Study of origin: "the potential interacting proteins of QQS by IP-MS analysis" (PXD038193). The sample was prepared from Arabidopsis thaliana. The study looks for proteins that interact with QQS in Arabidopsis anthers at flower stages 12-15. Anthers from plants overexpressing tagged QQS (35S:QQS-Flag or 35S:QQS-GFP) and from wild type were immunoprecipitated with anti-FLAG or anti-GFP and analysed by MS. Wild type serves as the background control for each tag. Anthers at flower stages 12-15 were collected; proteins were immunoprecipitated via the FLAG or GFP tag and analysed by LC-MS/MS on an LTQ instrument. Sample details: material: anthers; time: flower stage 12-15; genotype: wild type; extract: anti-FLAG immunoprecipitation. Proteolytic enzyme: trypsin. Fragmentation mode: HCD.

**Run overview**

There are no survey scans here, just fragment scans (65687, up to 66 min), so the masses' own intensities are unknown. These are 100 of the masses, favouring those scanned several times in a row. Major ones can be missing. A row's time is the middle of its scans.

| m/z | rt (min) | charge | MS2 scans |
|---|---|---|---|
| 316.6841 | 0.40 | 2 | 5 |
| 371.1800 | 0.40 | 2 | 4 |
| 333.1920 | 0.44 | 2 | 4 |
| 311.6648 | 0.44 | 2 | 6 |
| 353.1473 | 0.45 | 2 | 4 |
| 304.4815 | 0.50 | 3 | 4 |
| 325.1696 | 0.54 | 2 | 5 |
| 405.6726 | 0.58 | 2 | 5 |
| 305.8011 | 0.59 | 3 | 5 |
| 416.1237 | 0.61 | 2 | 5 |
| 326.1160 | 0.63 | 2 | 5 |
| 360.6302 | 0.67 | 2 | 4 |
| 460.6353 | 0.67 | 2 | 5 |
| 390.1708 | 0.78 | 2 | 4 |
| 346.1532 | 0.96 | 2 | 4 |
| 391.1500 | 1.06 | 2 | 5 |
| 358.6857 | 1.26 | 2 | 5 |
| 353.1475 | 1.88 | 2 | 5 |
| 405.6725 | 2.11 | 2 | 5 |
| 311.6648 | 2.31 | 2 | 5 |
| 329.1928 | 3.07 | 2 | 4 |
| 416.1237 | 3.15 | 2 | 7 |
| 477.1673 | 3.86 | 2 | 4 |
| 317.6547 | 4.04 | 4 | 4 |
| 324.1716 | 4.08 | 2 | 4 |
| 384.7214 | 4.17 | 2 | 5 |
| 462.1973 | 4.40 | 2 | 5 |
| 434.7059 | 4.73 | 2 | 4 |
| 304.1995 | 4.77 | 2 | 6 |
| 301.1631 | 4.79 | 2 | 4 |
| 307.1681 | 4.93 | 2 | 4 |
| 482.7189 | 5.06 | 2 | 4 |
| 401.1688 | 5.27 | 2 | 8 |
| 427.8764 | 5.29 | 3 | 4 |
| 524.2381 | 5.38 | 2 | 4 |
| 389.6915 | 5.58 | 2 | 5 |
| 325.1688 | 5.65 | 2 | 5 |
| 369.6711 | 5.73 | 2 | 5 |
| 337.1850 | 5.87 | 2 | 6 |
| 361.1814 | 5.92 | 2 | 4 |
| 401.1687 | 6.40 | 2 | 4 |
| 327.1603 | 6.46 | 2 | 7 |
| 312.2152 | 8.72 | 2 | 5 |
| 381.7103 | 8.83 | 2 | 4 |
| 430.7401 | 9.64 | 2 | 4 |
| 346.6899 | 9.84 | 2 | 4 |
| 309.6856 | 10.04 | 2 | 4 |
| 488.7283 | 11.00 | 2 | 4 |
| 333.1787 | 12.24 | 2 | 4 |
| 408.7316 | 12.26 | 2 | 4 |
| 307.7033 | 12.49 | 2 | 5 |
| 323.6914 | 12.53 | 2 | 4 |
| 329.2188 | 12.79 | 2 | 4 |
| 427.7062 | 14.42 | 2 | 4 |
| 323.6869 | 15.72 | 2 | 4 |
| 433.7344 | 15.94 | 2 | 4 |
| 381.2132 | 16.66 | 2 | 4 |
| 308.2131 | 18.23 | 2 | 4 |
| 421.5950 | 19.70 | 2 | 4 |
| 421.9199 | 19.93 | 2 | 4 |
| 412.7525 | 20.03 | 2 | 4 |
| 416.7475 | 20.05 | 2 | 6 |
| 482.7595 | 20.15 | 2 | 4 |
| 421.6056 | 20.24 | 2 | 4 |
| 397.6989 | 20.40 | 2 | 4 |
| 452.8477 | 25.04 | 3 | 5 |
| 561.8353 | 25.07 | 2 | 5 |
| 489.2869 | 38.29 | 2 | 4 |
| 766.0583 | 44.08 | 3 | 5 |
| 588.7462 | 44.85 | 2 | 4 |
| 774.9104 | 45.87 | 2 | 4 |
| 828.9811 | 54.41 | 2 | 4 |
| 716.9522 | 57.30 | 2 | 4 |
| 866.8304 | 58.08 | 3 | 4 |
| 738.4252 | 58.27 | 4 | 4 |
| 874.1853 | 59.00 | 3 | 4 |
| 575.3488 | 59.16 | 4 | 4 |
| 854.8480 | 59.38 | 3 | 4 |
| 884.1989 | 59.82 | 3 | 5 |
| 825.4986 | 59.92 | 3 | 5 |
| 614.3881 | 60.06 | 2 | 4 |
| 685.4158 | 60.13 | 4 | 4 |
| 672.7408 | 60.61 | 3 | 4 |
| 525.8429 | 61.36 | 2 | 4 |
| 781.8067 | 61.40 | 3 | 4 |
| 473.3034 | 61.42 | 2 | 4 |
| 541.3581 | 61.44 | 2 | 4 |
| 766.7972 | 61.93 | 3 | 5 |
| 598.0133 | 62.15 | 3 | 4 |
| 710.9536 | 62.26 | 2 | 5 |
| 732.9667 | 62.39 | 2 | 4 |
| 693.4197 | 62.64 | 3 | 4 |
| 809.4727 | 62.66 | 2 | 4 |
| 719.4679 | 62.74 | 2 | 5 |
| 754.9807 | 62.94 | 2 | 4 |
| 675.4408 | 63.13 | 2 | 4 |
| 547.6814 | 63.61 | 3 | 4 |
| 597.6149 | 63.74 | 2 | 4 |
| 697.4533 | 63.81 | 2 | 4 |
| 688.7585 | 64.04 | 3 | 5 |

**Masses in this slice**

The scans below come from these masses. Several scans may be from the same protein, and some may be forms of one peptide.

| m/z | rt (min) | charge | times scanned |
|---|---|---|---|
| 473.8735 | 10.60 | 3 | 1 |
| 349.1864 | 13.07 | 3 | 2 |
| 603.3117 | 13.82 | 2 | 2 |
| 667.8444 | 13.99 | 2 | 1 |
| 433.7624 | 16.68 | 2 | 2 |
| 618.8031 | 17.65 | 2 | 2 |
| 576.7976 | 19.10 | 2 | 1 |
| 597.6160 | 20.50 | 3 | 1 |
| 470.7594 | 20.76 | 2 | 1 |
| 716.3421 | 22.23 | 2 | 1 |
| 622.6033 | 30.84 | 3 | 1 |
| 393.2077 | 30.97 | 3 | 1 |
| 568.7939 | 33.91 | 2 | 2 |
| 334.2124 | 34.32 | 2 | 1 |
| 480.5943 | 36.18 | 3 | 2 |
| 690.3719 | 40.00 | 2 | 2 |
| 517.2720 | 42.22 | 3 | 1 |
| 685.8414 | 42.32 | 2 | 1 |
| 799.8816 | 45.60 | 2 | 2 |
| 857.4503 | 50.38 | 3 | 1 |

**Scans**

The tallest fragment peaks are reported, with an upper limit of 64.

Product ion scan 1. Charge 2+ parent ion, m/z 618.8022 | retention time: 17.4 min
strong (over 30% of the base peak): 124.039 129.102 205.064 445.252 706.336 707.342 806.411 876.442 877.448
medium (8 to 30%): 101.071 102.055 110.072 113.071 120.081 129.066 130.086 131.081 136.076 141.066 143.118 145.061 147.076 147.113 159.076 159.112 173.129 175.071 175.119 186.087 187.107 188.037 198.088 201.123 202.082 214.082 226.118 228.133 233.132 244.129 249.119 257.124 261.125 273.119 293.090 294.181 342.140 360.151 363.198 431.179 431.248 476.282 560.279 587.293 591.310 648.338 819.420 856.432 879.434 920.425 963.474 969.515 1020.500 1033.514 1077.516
Best candidate: SSGQAVFDGNVR
Assignment confidence: 99%
Source protein: Protein ABCI7, chloroplastic (ABCI7, Q9LQK7)
Peak annotations: 707.342: y6, 877.448: y8, 806.411: y7, 445.252: y4, 175.119: y1, 175.071: b2, 560.279: y5, 360.151: b4, 101.071: imm Q, 147.076: a2, 120.081: imm F, 257.124: int(GQA), 273.119: int(SGQ), 342.140: b4-H2O, 214.082: b3-H2O

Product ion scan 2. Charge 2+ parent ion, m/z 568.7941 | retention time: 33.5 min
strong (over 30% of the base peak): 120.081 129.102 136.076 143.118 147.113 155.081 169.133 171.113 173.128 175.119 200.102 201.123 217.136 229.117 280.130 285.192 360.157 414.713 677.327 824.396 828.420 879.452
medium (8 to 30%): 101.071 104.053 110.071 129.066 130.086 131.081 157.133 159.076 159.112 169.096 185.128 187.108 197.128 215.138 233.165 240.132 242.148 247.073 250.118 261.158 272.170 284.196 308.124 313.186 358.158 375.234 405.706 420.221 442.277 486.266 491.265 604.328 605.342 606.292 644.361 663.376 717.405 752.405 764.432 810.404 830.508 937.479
Best candidate: AGALFADAC(cam)LK
Assignment confidence: 99%
Source protein: Malate dehydrogenase 1, mitochondrial (At1g53240, Q9ZP06) (or a close relative)
Peak annotations: 200.102: b3, 824.396: y7, 120.081: imm F, 677.327: y6, 285.192: a4, 129.102: y1-H2O, 147.113: y1, 129.066: b2, 491.265: y4, 606.292: y5, 101.071: a2, 313.186: b4, 130.086: y1-NH3, 242.148: int(GAL), 937.479: y8

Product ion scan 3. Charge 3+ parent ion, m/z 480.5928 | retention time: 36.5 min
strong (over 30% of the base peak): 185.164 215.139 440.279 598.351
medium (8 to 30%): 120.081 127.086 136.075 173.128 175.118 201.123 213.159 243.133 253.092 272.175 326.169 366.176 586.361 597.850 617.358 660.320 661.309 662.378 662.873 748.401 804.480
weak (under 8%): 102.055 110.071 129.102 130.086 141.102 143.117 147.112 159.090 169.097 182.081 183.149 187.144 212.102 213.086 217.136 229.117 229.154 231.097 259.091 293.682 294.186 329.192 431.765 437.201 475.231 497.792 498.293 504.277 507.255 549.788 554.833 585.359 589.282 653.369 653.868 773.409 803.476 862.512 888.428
Best candidate: LVEPLDIANYHR
Assignment confidence: 99%
Source protein: Protein EDS1 (EDS1, Q9SU72)
Peak annotations: 185.164: a2, 213.159: b2, 175.118: y1, 660.320: y5, 136.075: imm Y, 110.071: imm H, 102.055: imm E, 888.428: y7, 773.409: y6, 589.282: y4, 549.788: y9²⁺

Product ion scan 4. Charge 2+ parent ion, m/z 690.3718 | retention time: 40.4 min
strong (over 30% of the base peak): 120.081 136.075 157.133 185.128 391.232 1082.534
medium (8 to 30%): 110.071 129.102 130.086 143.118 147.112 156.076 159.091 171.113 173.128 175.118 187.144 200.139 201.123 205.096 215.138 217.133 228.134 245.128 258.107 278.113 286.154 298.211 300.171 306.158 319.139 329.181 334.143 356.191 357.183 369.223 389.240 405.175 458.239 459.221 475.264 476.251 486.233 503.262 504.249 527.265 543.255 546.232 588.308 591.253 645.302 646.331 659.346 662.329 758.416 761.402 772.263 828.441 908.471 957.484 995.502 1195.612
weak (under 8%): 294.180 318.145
Best candidate: ALISSFGSEVIEK
Assignment confidence: 99%
Source protein: Protein ABCI7, chloroplastic (ABCI7, Q9LQK7)
Peak annotations: 185.128: b2, 157.133: a2, 120.081: imm F, 1082.534: y10, 147.112: y1, 761.402: y7, 129.102: y1-H2O, 995.502: y9, 908.471: y8, 298.211: b3, 389.240: y3, 130.086: y1-NH3, 1195.612: y11
Apparently also in the isolation window: GGYFEMTNLPPR, 2+, precursor 691.33. Ions: 175.118: y1, 278.113: b3, 369.223: y3, 828.441: y7, 957.484: y8

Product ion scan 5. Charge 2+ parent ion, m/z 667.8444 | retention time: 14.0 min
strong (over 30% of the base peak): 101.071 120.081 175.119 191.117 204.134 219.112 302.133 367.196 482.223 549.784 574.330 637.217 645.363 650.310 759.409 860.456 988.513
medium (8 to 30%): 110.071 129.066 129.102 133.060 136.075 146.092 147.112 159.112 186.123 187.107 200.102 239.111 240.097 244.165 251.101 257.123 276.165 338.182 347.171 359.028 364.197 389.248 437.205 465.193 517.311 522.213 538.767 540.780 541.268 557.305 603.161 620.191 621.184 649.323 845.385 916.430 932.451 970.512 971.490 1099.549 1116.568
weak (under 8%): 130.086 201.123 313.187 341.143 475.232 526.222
Best candidate: FAQQTNAGQLTR
Assignment confidence: 99%
Source protein: Protein ABCI7, chloroplastic (ABCI7, Q9LQK7)
Peak annotations: 860.456: y8, 101.071: imm Q, 120.081: imm F, 988.513: y9, 574.330: y5, 549.784: y10-H2O²⁺, 191.117: a2, 759.409: y7, 645.363: y6, 219.112: b2, 175.119: y1, 347.171: b3, 276.165: y2, 389.248: y3, 257.123: int(QQ), 200.102: int(AQ), 971.490: y9-NH3, 1116.568: y10, 1099.549: y10-NH3, 970.512: y9-H2O, 517.311: y4, 129.066: int(AG), 557.305: y5-NH3, 475.232: b4

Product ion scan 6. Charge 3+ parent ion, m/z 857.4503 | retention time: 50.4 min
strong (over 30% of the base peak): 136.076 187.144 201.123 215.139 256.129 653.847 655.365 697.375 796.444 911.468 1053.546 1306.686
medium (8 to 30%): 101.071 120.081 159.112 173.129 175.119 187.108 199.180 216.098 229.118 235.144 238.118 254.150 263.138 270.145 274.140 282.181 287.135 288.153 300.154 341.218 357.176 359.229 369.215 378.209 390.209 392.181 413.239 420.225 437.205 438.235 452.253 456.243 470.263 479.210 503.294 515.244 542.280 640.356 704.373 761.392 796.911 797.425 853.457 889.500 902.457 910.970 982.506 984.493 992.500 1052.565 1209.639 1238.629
Best candidate: VSSLSLYDIANTPGVAADVGHINTR
Assignment confidence: 99%
Source protein: Malate dehydrogenase 1, mitochondrial (At1g53240, Q9ZP06) (or a close relative)
Peak annotations: 653.847: y13²⁺, 1306.686: y13, 256.129: b3-H2O, 136.076: imm Y, 1053.546: y10, 201.123: int(SL), 697.375: y6, 911.468: y8, 796.444: y7, 982.506: y9, 173.129: int(SL-CO), 287.135: int(ANT), 704.373: y14²⁺, 796.911: y16²⁺, 357.176: int(VAAD), 390.209: y3, 270.145: int(SSL-H2O), 187.108: b2, 392.181: int(LYD), 216.098: int(NT), 229.118: int(DI), 274.140: b3, 369.215: b4-H2O, 456.243: y8²⁺, 992.500: y19²⁺, 503.294: y4, 761.392: y15²⁺, 853.457: y17²⁺, 300.154: int(DIA), 159.112: a2, 910.970: y18²⁺, 175.119: y1, 640.356: y5, 288.153: int(SSL), 1209.639: y12, 902.457: y18-NH3²⁺, 254.150: int(PGV)

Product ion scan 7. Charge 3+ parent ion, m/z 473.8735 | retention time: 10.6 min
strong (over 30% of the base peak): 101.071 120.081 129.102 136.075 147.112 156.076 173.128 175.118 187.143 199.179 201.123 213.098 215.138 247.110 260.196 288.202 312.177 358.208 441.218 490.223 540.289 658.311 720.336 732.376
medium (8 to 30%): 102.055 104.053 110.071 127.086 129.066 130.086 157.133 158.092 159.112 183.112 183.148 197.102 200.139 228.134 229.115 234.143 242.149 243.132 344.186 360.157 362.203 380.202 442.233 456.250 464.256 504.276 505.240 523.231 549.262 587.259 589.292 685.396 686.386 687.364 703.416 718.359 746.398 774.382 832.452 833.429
Best candidate: NDQQC(cam)SFVEHR
Assignment confidence: 99%
Source protein: AP-4 complex subunit sigma (At2g19790, O82201)
Peak annotations: 175.118: y1, 312.177: y2, 120.081: imm F, 441.218: y3, 101.071: imm Q, 540.289: y4, 110.071: imm H, 158.092: y1-NH3, 687.364: y5, 774.382: y6, 102.055: imm E, 523.231: y8-NH3²⁺, 344.186: y5²⁺, 587.259: y9-NH3²⁺

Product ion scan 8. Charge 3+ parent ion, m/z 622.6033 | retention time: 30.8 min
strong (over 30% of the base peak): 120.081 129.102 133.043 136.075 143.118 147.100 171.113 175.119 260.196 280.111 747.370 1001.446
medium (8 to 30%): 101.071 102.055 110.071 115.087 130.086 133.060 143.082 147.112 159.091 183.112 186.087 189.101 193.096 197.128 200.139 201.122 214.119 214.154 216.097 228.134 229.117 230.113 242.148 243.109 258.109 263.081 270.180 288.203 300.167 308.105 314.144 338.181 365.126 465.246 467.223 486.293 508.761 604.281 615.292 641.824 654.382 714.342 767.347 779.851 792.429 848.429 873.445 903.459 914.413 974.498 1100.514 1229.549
Best candidate: C(cam)FGGSQEVSFYHEYR
Assignment confidence: 99%
Source protein: Starch synthase 1, chloroplastic/amyloplastic (SS1, Q9FNF2)
Peak annotations: 280.111: a2, 120.081: imm F, 136.075: imm Y, 1001.446: y7, 133.043: a1, 175.119: y1, 604.281: y4, 338.181: y2, 110.071: imm H, 767.347: y5, 101.071: imm Q, 1100.514: y8, 102.055: imm E, 467.223: y3, 308.105: b2, 779.851: y13²⁺, 914.413: y6, 1229.549: y9, 365.126: b3

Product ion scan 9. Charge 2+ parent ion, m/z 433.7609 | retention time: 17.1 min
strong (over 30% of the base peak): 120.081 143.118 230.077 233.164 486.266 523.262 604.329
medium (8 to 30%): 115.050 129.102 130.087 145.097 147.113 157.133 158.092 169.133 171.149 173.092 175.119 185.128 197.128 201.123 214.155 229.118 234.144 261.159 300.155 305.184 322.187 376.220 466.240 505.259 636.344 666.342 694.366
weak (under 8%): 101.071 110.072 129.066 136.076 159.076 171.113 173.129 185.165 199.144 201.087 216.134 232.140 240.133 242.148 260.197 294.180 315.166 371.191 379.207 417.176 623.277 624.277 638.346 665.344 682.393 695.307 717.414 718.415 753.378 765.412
Best candidate: ALPVPGAGGK
Assignment confidence: 45%
Source protein: 3-isopropylmalate dehydratase large subunit, chloroplastic (IIL1, Q94AR8), if the peptide is right
Peak annotations: 486.266: y6, 129.102: y1-H2O, 147.113: y1, 157.133: a2, 261.159: y3, 130.087: y1-NH3, 185.128: b2, 315.166: y4-NH3, 682.393: y8

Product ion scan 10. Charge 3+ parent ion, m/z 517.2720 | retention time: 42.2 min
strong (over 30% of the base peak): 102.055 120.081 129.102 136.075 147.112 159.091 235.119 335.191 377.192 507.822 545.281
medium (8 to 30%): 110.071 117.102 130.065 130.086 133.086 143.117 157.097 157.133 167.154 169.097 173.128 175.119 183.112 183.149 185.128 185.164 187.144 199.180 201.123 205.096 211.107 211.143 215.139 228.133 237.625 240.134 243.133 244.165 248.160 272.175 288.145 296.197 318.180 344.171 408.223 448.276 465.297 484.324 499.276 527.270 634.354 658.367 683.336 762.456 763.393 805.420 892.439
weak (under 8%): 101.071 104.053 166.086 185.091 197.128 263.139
Best candidate: HPAAPALEEWISTK
Assignment confidence: 99%
Source protein: Proteasome activator subunit 4 (PA200, F4JC97)
Peak annotations: 545.281: b6, 159.091: imm W, 335.191: y3, 129.102: y1-H2O, 377.192: b4, 102.055: imm E, 235.119: b2, 147.112: y1, 527.270: b6-H2O, 634.354: y5, 110.071: imm H, 763.393: y6, 448.276: y4, 658.367: b7, 130.086: y1-NH3, 892.439: y7, 288.145: b3-H2O, 248.160: y2, 240.134: int(PAA), 237.625: b5²⁺, 408.223: int(PAAPA)

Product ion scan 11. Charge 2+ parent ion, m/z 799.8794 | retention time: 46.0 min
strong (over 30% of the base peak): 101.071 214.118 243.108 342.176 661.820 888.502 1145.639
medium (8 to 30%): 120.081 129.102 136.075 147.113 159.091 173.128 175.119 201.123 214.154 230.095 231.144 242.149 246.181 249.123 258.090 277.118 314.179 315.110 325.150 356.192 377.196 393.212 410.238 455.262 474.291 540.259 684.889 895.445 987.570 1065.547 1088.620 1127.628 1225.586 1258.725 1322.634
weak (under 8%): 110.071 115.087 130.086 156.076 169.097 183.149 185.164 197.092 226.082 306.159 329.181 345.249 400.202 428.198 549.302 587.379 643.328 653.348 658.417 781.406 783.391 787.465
Best candidate: FEPC(cam)GLNQLYAMR
Assignment confidence: 99%
Source protein: Starch synthase 1, chloroplastic/amyloplastic (SS1, Q9FNF2)
Peak annotations: 661.820: y11²⁺, 101.071: imm Q, 120.081: imm F, 249.123: a2, 1065.547: y9, 1322.634: y11, 895.445: y7, 540.259: y4, 136.075: imm Y, 277.118: b2, 377.196: y3, 175.119: y1, 1225.586: y10, 356.192: int(LNQ), 315.110: int(PC(cam)G), 653.348: y5, 781.406: y6, 428.198: int(PC(cam)GL), 306.159: y2
Apparently also in the isolation window: VNQIGTVTEAIEVVK, 2+, precursor 800.45. Ions: 147.113: y1, 214.118: b2, 246.181: y2, 342.176: b3, 345.249: y3, 455.262: b4, 474.291: y4, 587.379: y5, 658.417: y6, 888.502: y8, 987.570: y9, 1088.620: y10, 1145.639: y11, 1258.725: y12

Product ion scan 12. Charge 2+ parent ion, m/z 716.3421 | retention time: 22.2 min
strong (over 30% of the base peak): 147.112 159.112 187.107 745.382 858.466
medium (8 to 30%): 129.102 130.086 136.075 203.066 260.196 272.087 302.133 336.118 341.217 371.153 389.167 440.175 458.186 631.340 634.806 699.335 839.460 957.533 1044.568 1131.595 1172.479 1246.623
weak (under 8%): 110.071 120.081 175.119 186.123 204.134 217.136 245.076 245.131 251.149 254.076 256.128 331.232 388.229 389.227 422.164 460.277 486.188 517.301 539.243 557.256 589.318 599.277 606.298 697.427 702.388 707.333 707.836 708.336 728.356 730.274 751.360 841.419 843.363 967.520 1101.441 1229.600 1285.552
Best candidate: YGDEQHLEEALK
Assignment confidence: 99%
Source protein: Acclimation of photosynthesis to environment (APE1, A0A219HZL6)
Peak annotations: 147.112: y1, 136.075: imm Y, 129.102: y1-H2O, 130.086: y1-NH3, 260.196: y2, 839.460: y7, 336.118: b3, 1172.479: b10, 634.806: y11²⁺, 708.336: parent-NH3²⁺ 13C, 110.071: imm H, 589.318: y5, 331.232: y3, 707.836: parent-NH3²⁺, 730.274: b6, 460.277: y4, 606.298: y10²⁺, 707.333: parent-H2O²⁺, 843.363: b7, 967.520: y8, 1101.441: b9, 1285.552: b11
Apparently also in the isolation window: SVDSSVINNQELK, 2+, precursor 716.87. Ions: 187.107: b2, 302.133: b3, 389.167: b4, 631.340: y5, 745.382: y6, 858.466: y7, 957.533: y8, 1044.568: y9, 1131.595: y10, 1246.623: y11

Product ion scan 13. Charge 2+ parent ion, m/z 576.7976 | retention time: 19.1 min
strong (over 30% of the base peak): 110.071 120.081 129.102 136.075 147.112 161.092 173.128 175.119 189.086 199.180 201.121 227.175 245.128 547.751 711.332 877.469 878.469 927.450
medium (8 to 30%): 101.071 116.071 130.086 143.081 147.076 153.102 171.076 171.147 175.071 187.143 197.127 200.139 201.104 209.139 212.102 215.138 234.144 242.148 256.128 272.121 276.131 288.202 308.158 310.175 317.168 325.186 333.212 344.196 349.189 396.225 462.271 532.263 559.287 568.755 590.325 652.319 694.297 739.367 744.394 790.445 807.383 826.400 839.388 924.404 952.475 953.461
Best candidate: SILQSSMSTAK
Assignment confidence: 90%
Source protein: Proteasome activator subunit 4 (PA200, F4JC97)
Peak annotations: 173.128: a2, 129.102: y1-H2O, 201.121: b2, 147.112: y1, 711.332: y7, 952.475: y9, 839.388: y8, 130.086: y1-NH3, 101.071: imm Q, 200.139: y2-H2O

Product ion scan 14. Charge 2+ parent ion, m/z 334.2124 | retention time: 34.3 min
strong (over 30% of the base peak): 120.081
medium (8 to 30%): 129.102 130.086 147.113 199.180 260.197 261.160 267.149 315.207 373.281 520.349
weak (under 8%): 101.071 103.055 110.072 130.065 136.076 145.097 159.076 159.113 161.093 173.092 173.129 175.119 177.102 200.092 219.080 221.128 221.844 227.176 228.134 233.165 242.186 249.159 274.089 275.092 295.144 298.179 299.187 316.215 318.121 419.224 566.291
Best candidate: no peptide assigned

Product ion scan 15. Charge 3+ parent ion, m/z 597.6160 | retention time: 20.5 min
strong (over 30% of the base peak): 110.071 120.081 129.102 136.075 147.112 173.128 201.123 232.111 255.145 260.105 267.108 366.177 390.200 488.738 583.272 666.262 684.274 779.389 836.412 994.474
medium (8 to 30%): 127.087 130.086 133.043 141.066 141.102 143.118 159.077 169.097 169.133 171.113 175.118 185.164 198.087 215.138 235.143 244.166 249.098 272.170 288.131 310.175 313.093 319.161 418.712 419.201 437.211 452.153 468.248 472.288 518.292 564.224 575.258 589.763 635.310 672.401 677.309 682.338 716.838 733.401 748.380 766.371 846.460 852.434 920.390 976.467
Best candidate: EHVAC(cam)SIGTGPVDSAYK
Assignment confidence: 99%
Source protein: 2-isopropylmalate synthase 1, chloroplastic (IPMS1, Q9LPR4)
Peak annotations: 147.112: y1, 994.474: y10, 779.389: y7, 129.102: y1-H2O, 173.128: int(SI-CO), 136.075: imm Y, 390.200: y7²⁺, 267.108: b2, 684.274: b6, 836.412: y8, 110.071: imm H, 583.272: y5, 666.262: b6-H2O, 201.123: int(SI), 366.177: b3, 488.738: y10-H2O²⁺, 249.098: b2-H2O, 130.086: y1-NH3, 976.467: y10-H2O, 133.043: imm C(cam), 171.113: int(VA), 468.248: y4, 143.118: int(VA-CO), 419.201: b4-H2O, 682.338: y6, 437.211: b4, 159.077: int(GT), 310.175: y2, 418.712: y8²⁺, 141.066: int(GT-H2O)

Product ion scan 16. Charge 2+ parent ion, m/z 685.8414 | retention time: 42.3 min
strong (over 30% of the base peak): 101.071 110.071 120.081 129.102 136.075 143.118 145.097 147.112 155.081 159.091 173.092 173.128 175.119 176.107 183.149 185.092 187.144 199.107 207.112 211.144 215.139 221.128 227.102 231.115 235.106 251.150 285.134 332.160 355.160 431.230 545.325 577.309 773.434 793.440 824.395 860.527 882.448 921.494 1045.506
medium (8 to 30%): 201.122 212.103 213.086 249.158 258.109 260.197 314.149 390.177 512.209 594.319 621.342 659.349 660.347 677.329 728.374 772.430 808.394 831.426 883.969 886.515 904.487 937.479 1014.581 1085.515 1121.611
Compared with scan 2, this peptide measures about 234.09 Da heavier. Recurring here: scan 2's y1, y6, y7 and y8.
Best candidate: AYAGALFADAC(cam)LK
Assignment confidence: 90%
Source protein: Malate dehydrogenase 1, mitochondrial (At1g53240, Q9ZP06) (or a close relative)
Peak annotations: 136.075: imm Y, 120.081: imm F, 207.112: a2, 129.102: y1-H2O, 147.112: y1, 235.106: b2, 824.395: y7, 677.329: y6, 937.479: y8, 260.197: y2, 258.109: int(ADA)

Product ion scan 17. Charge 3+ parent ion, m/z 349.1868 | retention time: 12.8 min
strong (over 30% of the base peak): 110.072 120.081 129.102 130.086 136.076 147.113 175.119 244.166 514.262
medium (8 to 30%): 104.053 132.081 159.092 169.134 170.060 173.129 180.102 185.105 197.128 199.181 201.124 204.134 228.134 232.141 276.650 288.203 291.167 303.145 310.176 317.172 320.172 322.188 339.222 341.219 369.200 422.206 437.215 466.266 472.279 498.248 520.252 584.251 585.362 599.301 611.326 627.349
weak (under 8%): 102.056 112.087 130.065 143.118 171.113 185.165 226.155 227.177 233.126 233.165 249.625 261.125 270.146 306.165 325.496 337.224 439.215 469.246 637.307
Best candidate: YRPYGVYK
Assignment confidence: 99%
Source protein: Starch synthase 1, chloroplastic/amyloplastic (SS1, Q9FNF2)
Peak annotations: 147.113: y1, 136.076: imm Y, 129.102: y1-H2O, 130.086: y1-NH3, 310.176: y2, 303.145: b2-NH3, 320.172: b2, 466.266: y4, 637.307: b5, 112.087: imm R-NH3

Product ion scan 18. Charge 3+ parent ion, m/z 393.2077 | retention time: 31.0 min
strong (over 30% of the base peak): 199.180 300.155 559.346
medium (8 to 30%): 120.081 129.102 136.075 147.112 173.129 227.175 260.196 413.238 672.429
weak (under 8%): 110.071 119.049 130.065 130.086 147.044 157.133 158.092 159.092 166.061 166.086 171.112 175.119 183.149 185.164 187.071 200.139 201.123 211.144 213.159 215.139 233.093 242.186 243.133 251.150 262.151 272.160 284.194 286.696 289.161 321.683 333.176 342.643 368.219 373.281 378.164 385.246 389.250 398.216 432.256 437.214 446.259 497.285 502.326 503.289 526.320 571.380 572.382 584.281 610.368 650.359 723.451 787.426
Best candidate: YNIHFAGLSR
Assignment confidence: 90%
Source protein: Proteasome activator subunit 4 (PA200, F4JC97)
Peak annotations: 136.075: imm Y, 120.081: imm F, 110.071: imm H, 175.119: y1, 650.359: y6, 503.289: y5, 432.256: y4, 787.426: y7, 262.151: y2, 158.092: y1-NH3

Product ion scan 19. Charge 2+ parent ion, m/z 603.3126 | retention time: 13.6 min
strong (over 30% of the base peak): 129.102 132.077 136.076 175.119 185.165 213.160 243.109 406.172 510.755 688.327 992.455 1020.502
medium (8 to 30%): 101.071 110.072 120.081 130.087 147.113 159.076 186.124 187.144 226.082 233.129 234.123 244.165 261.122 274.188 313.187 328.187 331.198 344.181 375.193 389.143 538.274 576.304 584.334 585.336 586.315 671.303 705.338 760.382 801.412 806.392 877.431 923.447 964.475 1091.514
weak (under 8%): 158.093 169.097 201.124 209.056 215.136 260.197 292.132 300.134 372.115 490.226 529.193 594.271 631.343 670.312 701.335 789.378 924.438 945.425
Best candidate: GKPYEEVEVR
Assignment confidence: 99%
Source protein: Protein EDS1 (EDS1, Q9SU72)
Peak annotations: 175.119: y1, 136.076: imm Y, 510.755: y8²⁺, 1020.502: y8, 186.124: b2, 274.188: y2, 760.382: y6, 923.447: y7, 328.187: int(VEV), 631.343: y5, 169.097: b2-NH3, 158.093: y1-NH3

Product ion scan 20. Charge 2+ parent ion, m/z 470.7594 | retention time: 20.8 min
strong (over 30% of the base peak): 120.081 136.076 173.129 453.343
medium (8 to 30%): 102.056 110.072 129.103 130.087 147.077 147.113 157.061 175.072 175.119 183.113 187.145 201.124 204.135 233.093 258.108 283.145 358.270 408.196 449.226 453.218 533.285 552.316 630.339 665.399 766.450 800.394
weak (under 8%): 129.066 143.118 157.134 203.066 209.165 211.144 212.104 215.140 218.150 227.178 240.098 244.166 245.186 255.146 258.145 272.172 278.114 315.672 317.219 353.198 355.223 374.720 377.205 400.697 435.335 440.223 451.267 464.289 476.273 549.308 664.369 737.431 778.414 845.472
Best candidate: SSTLTYLR
Assignment confidence: 99%
Source protein: Proteasome activator subunit 4 (PA200, F4JC97)
Peak annotations: 136.076: imm Y, 552.316: y4, 175.119: y1, 665.399: y5, 175.072: b2, 157.061: b2-H2O, 147.077: a2, 766.450: y6, 258.108: b3-H2O, 374.720: y6-H2O²⁺, 451.267: y3
Apparently also in the isolation window: YNEAFLGK, 2+, precursor 471.24. Ions: 147.113: y1, 204.135: y2, 278.114: b2, 317.219: y3, 464.289: y4, 664.369: y6, 778.414: y7

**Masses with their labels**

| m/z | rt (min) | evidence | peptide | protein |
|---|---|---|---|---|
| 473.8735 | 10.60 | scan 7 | NDQQC(cam)SFVEHR | At2g19790 |
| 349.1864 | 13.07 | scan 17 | YRPYGVYK | SS1 |
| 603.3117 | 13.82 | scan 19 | GKPYEEVEVR | EDS1 |
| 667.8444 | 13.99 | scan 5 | FAQQTNAGQLTR | ABCI7 |
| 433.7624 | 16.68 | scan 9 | ALPVPGAGGK (only a guess) | IIL1, if the peptide is right |
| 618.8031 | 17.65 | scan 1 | SSGQAVFDGNVR | ABCI7 |
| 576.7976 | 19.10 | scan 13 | SILQSSMSTAK | PA200 |
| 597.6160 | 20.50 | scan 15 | EHVAC(cam)SIGTGPVDSAYK | IPMS1 |
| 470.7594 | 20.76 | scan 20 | SSTLTYLR | PA200 |
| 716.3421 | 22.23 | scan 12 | YGDEQHLEEALK | APE1 |
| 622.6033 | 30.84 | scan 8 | C(cam)FGGSQEVSFYHEYR | SS1 |
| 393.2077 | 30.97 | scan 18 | YNIHFAGLSR | PA200 |
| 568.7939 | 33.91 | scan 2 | AGALFADAC(cam)LK | At1g53240 (or a close relative) |
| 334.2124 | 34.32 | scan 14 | unknown | - |
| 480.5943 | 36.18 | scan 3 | LVEPLDIANYHR | EDS1 |
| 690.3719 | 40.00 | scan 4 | ALISSFGSEVIEK | ABCI7 |
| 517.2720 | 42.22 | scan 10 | HPAAPALEEWISTK | PA200 |
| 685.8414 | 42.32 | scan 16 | AYAGALFADAC(cam)LK | At1g53240 (or a close relative) |
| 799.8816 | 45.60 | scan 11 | FEPC(cam)GLNQLYAMR | SS1 |
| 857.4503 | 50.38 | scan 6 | VSSLSLYDIANTPGVAADVGHINTR | At1g53240 (or a close relative) |

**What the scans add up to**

- Scans 1, 4 and 5: 3 peptides of Protein ABCI7, chloroplastic (ABCI7, Q9LQK7). These scans cover residues 364-375, 379-390 and 445-457 of its 475 residues.
- Scans 2, 6 and 16: 3 peptides of Malate dehydrogenase 1, mitochondrial (At1g53240, Q9ZP06). These scans cover residues 55-79 and 257-269 of its 341 residues. Each could also come from a close relative.
- Scans 3 and 19: 2 peptides of Protein EDS1 (EDS1, Q9SU72). These scans cover residues 464-475 and 557-566 of its 623 residues.
- Scans 8, 11 and 17: 3 peptides of Starch synthase 1, chloroplastic/amyloplastic (SS1, Q9FNF2). These scans cover residues 209-223, 302-309 and 542-554 of its 652 residues.
- Scans 10, 13, 18 and 20: 4 peptides of Proteasome activator subunit 4 (PA200, F4JC97). These scans cover residues 442-452, 740-753, 1087-1096 and 1635-1642 of its 1811 residues.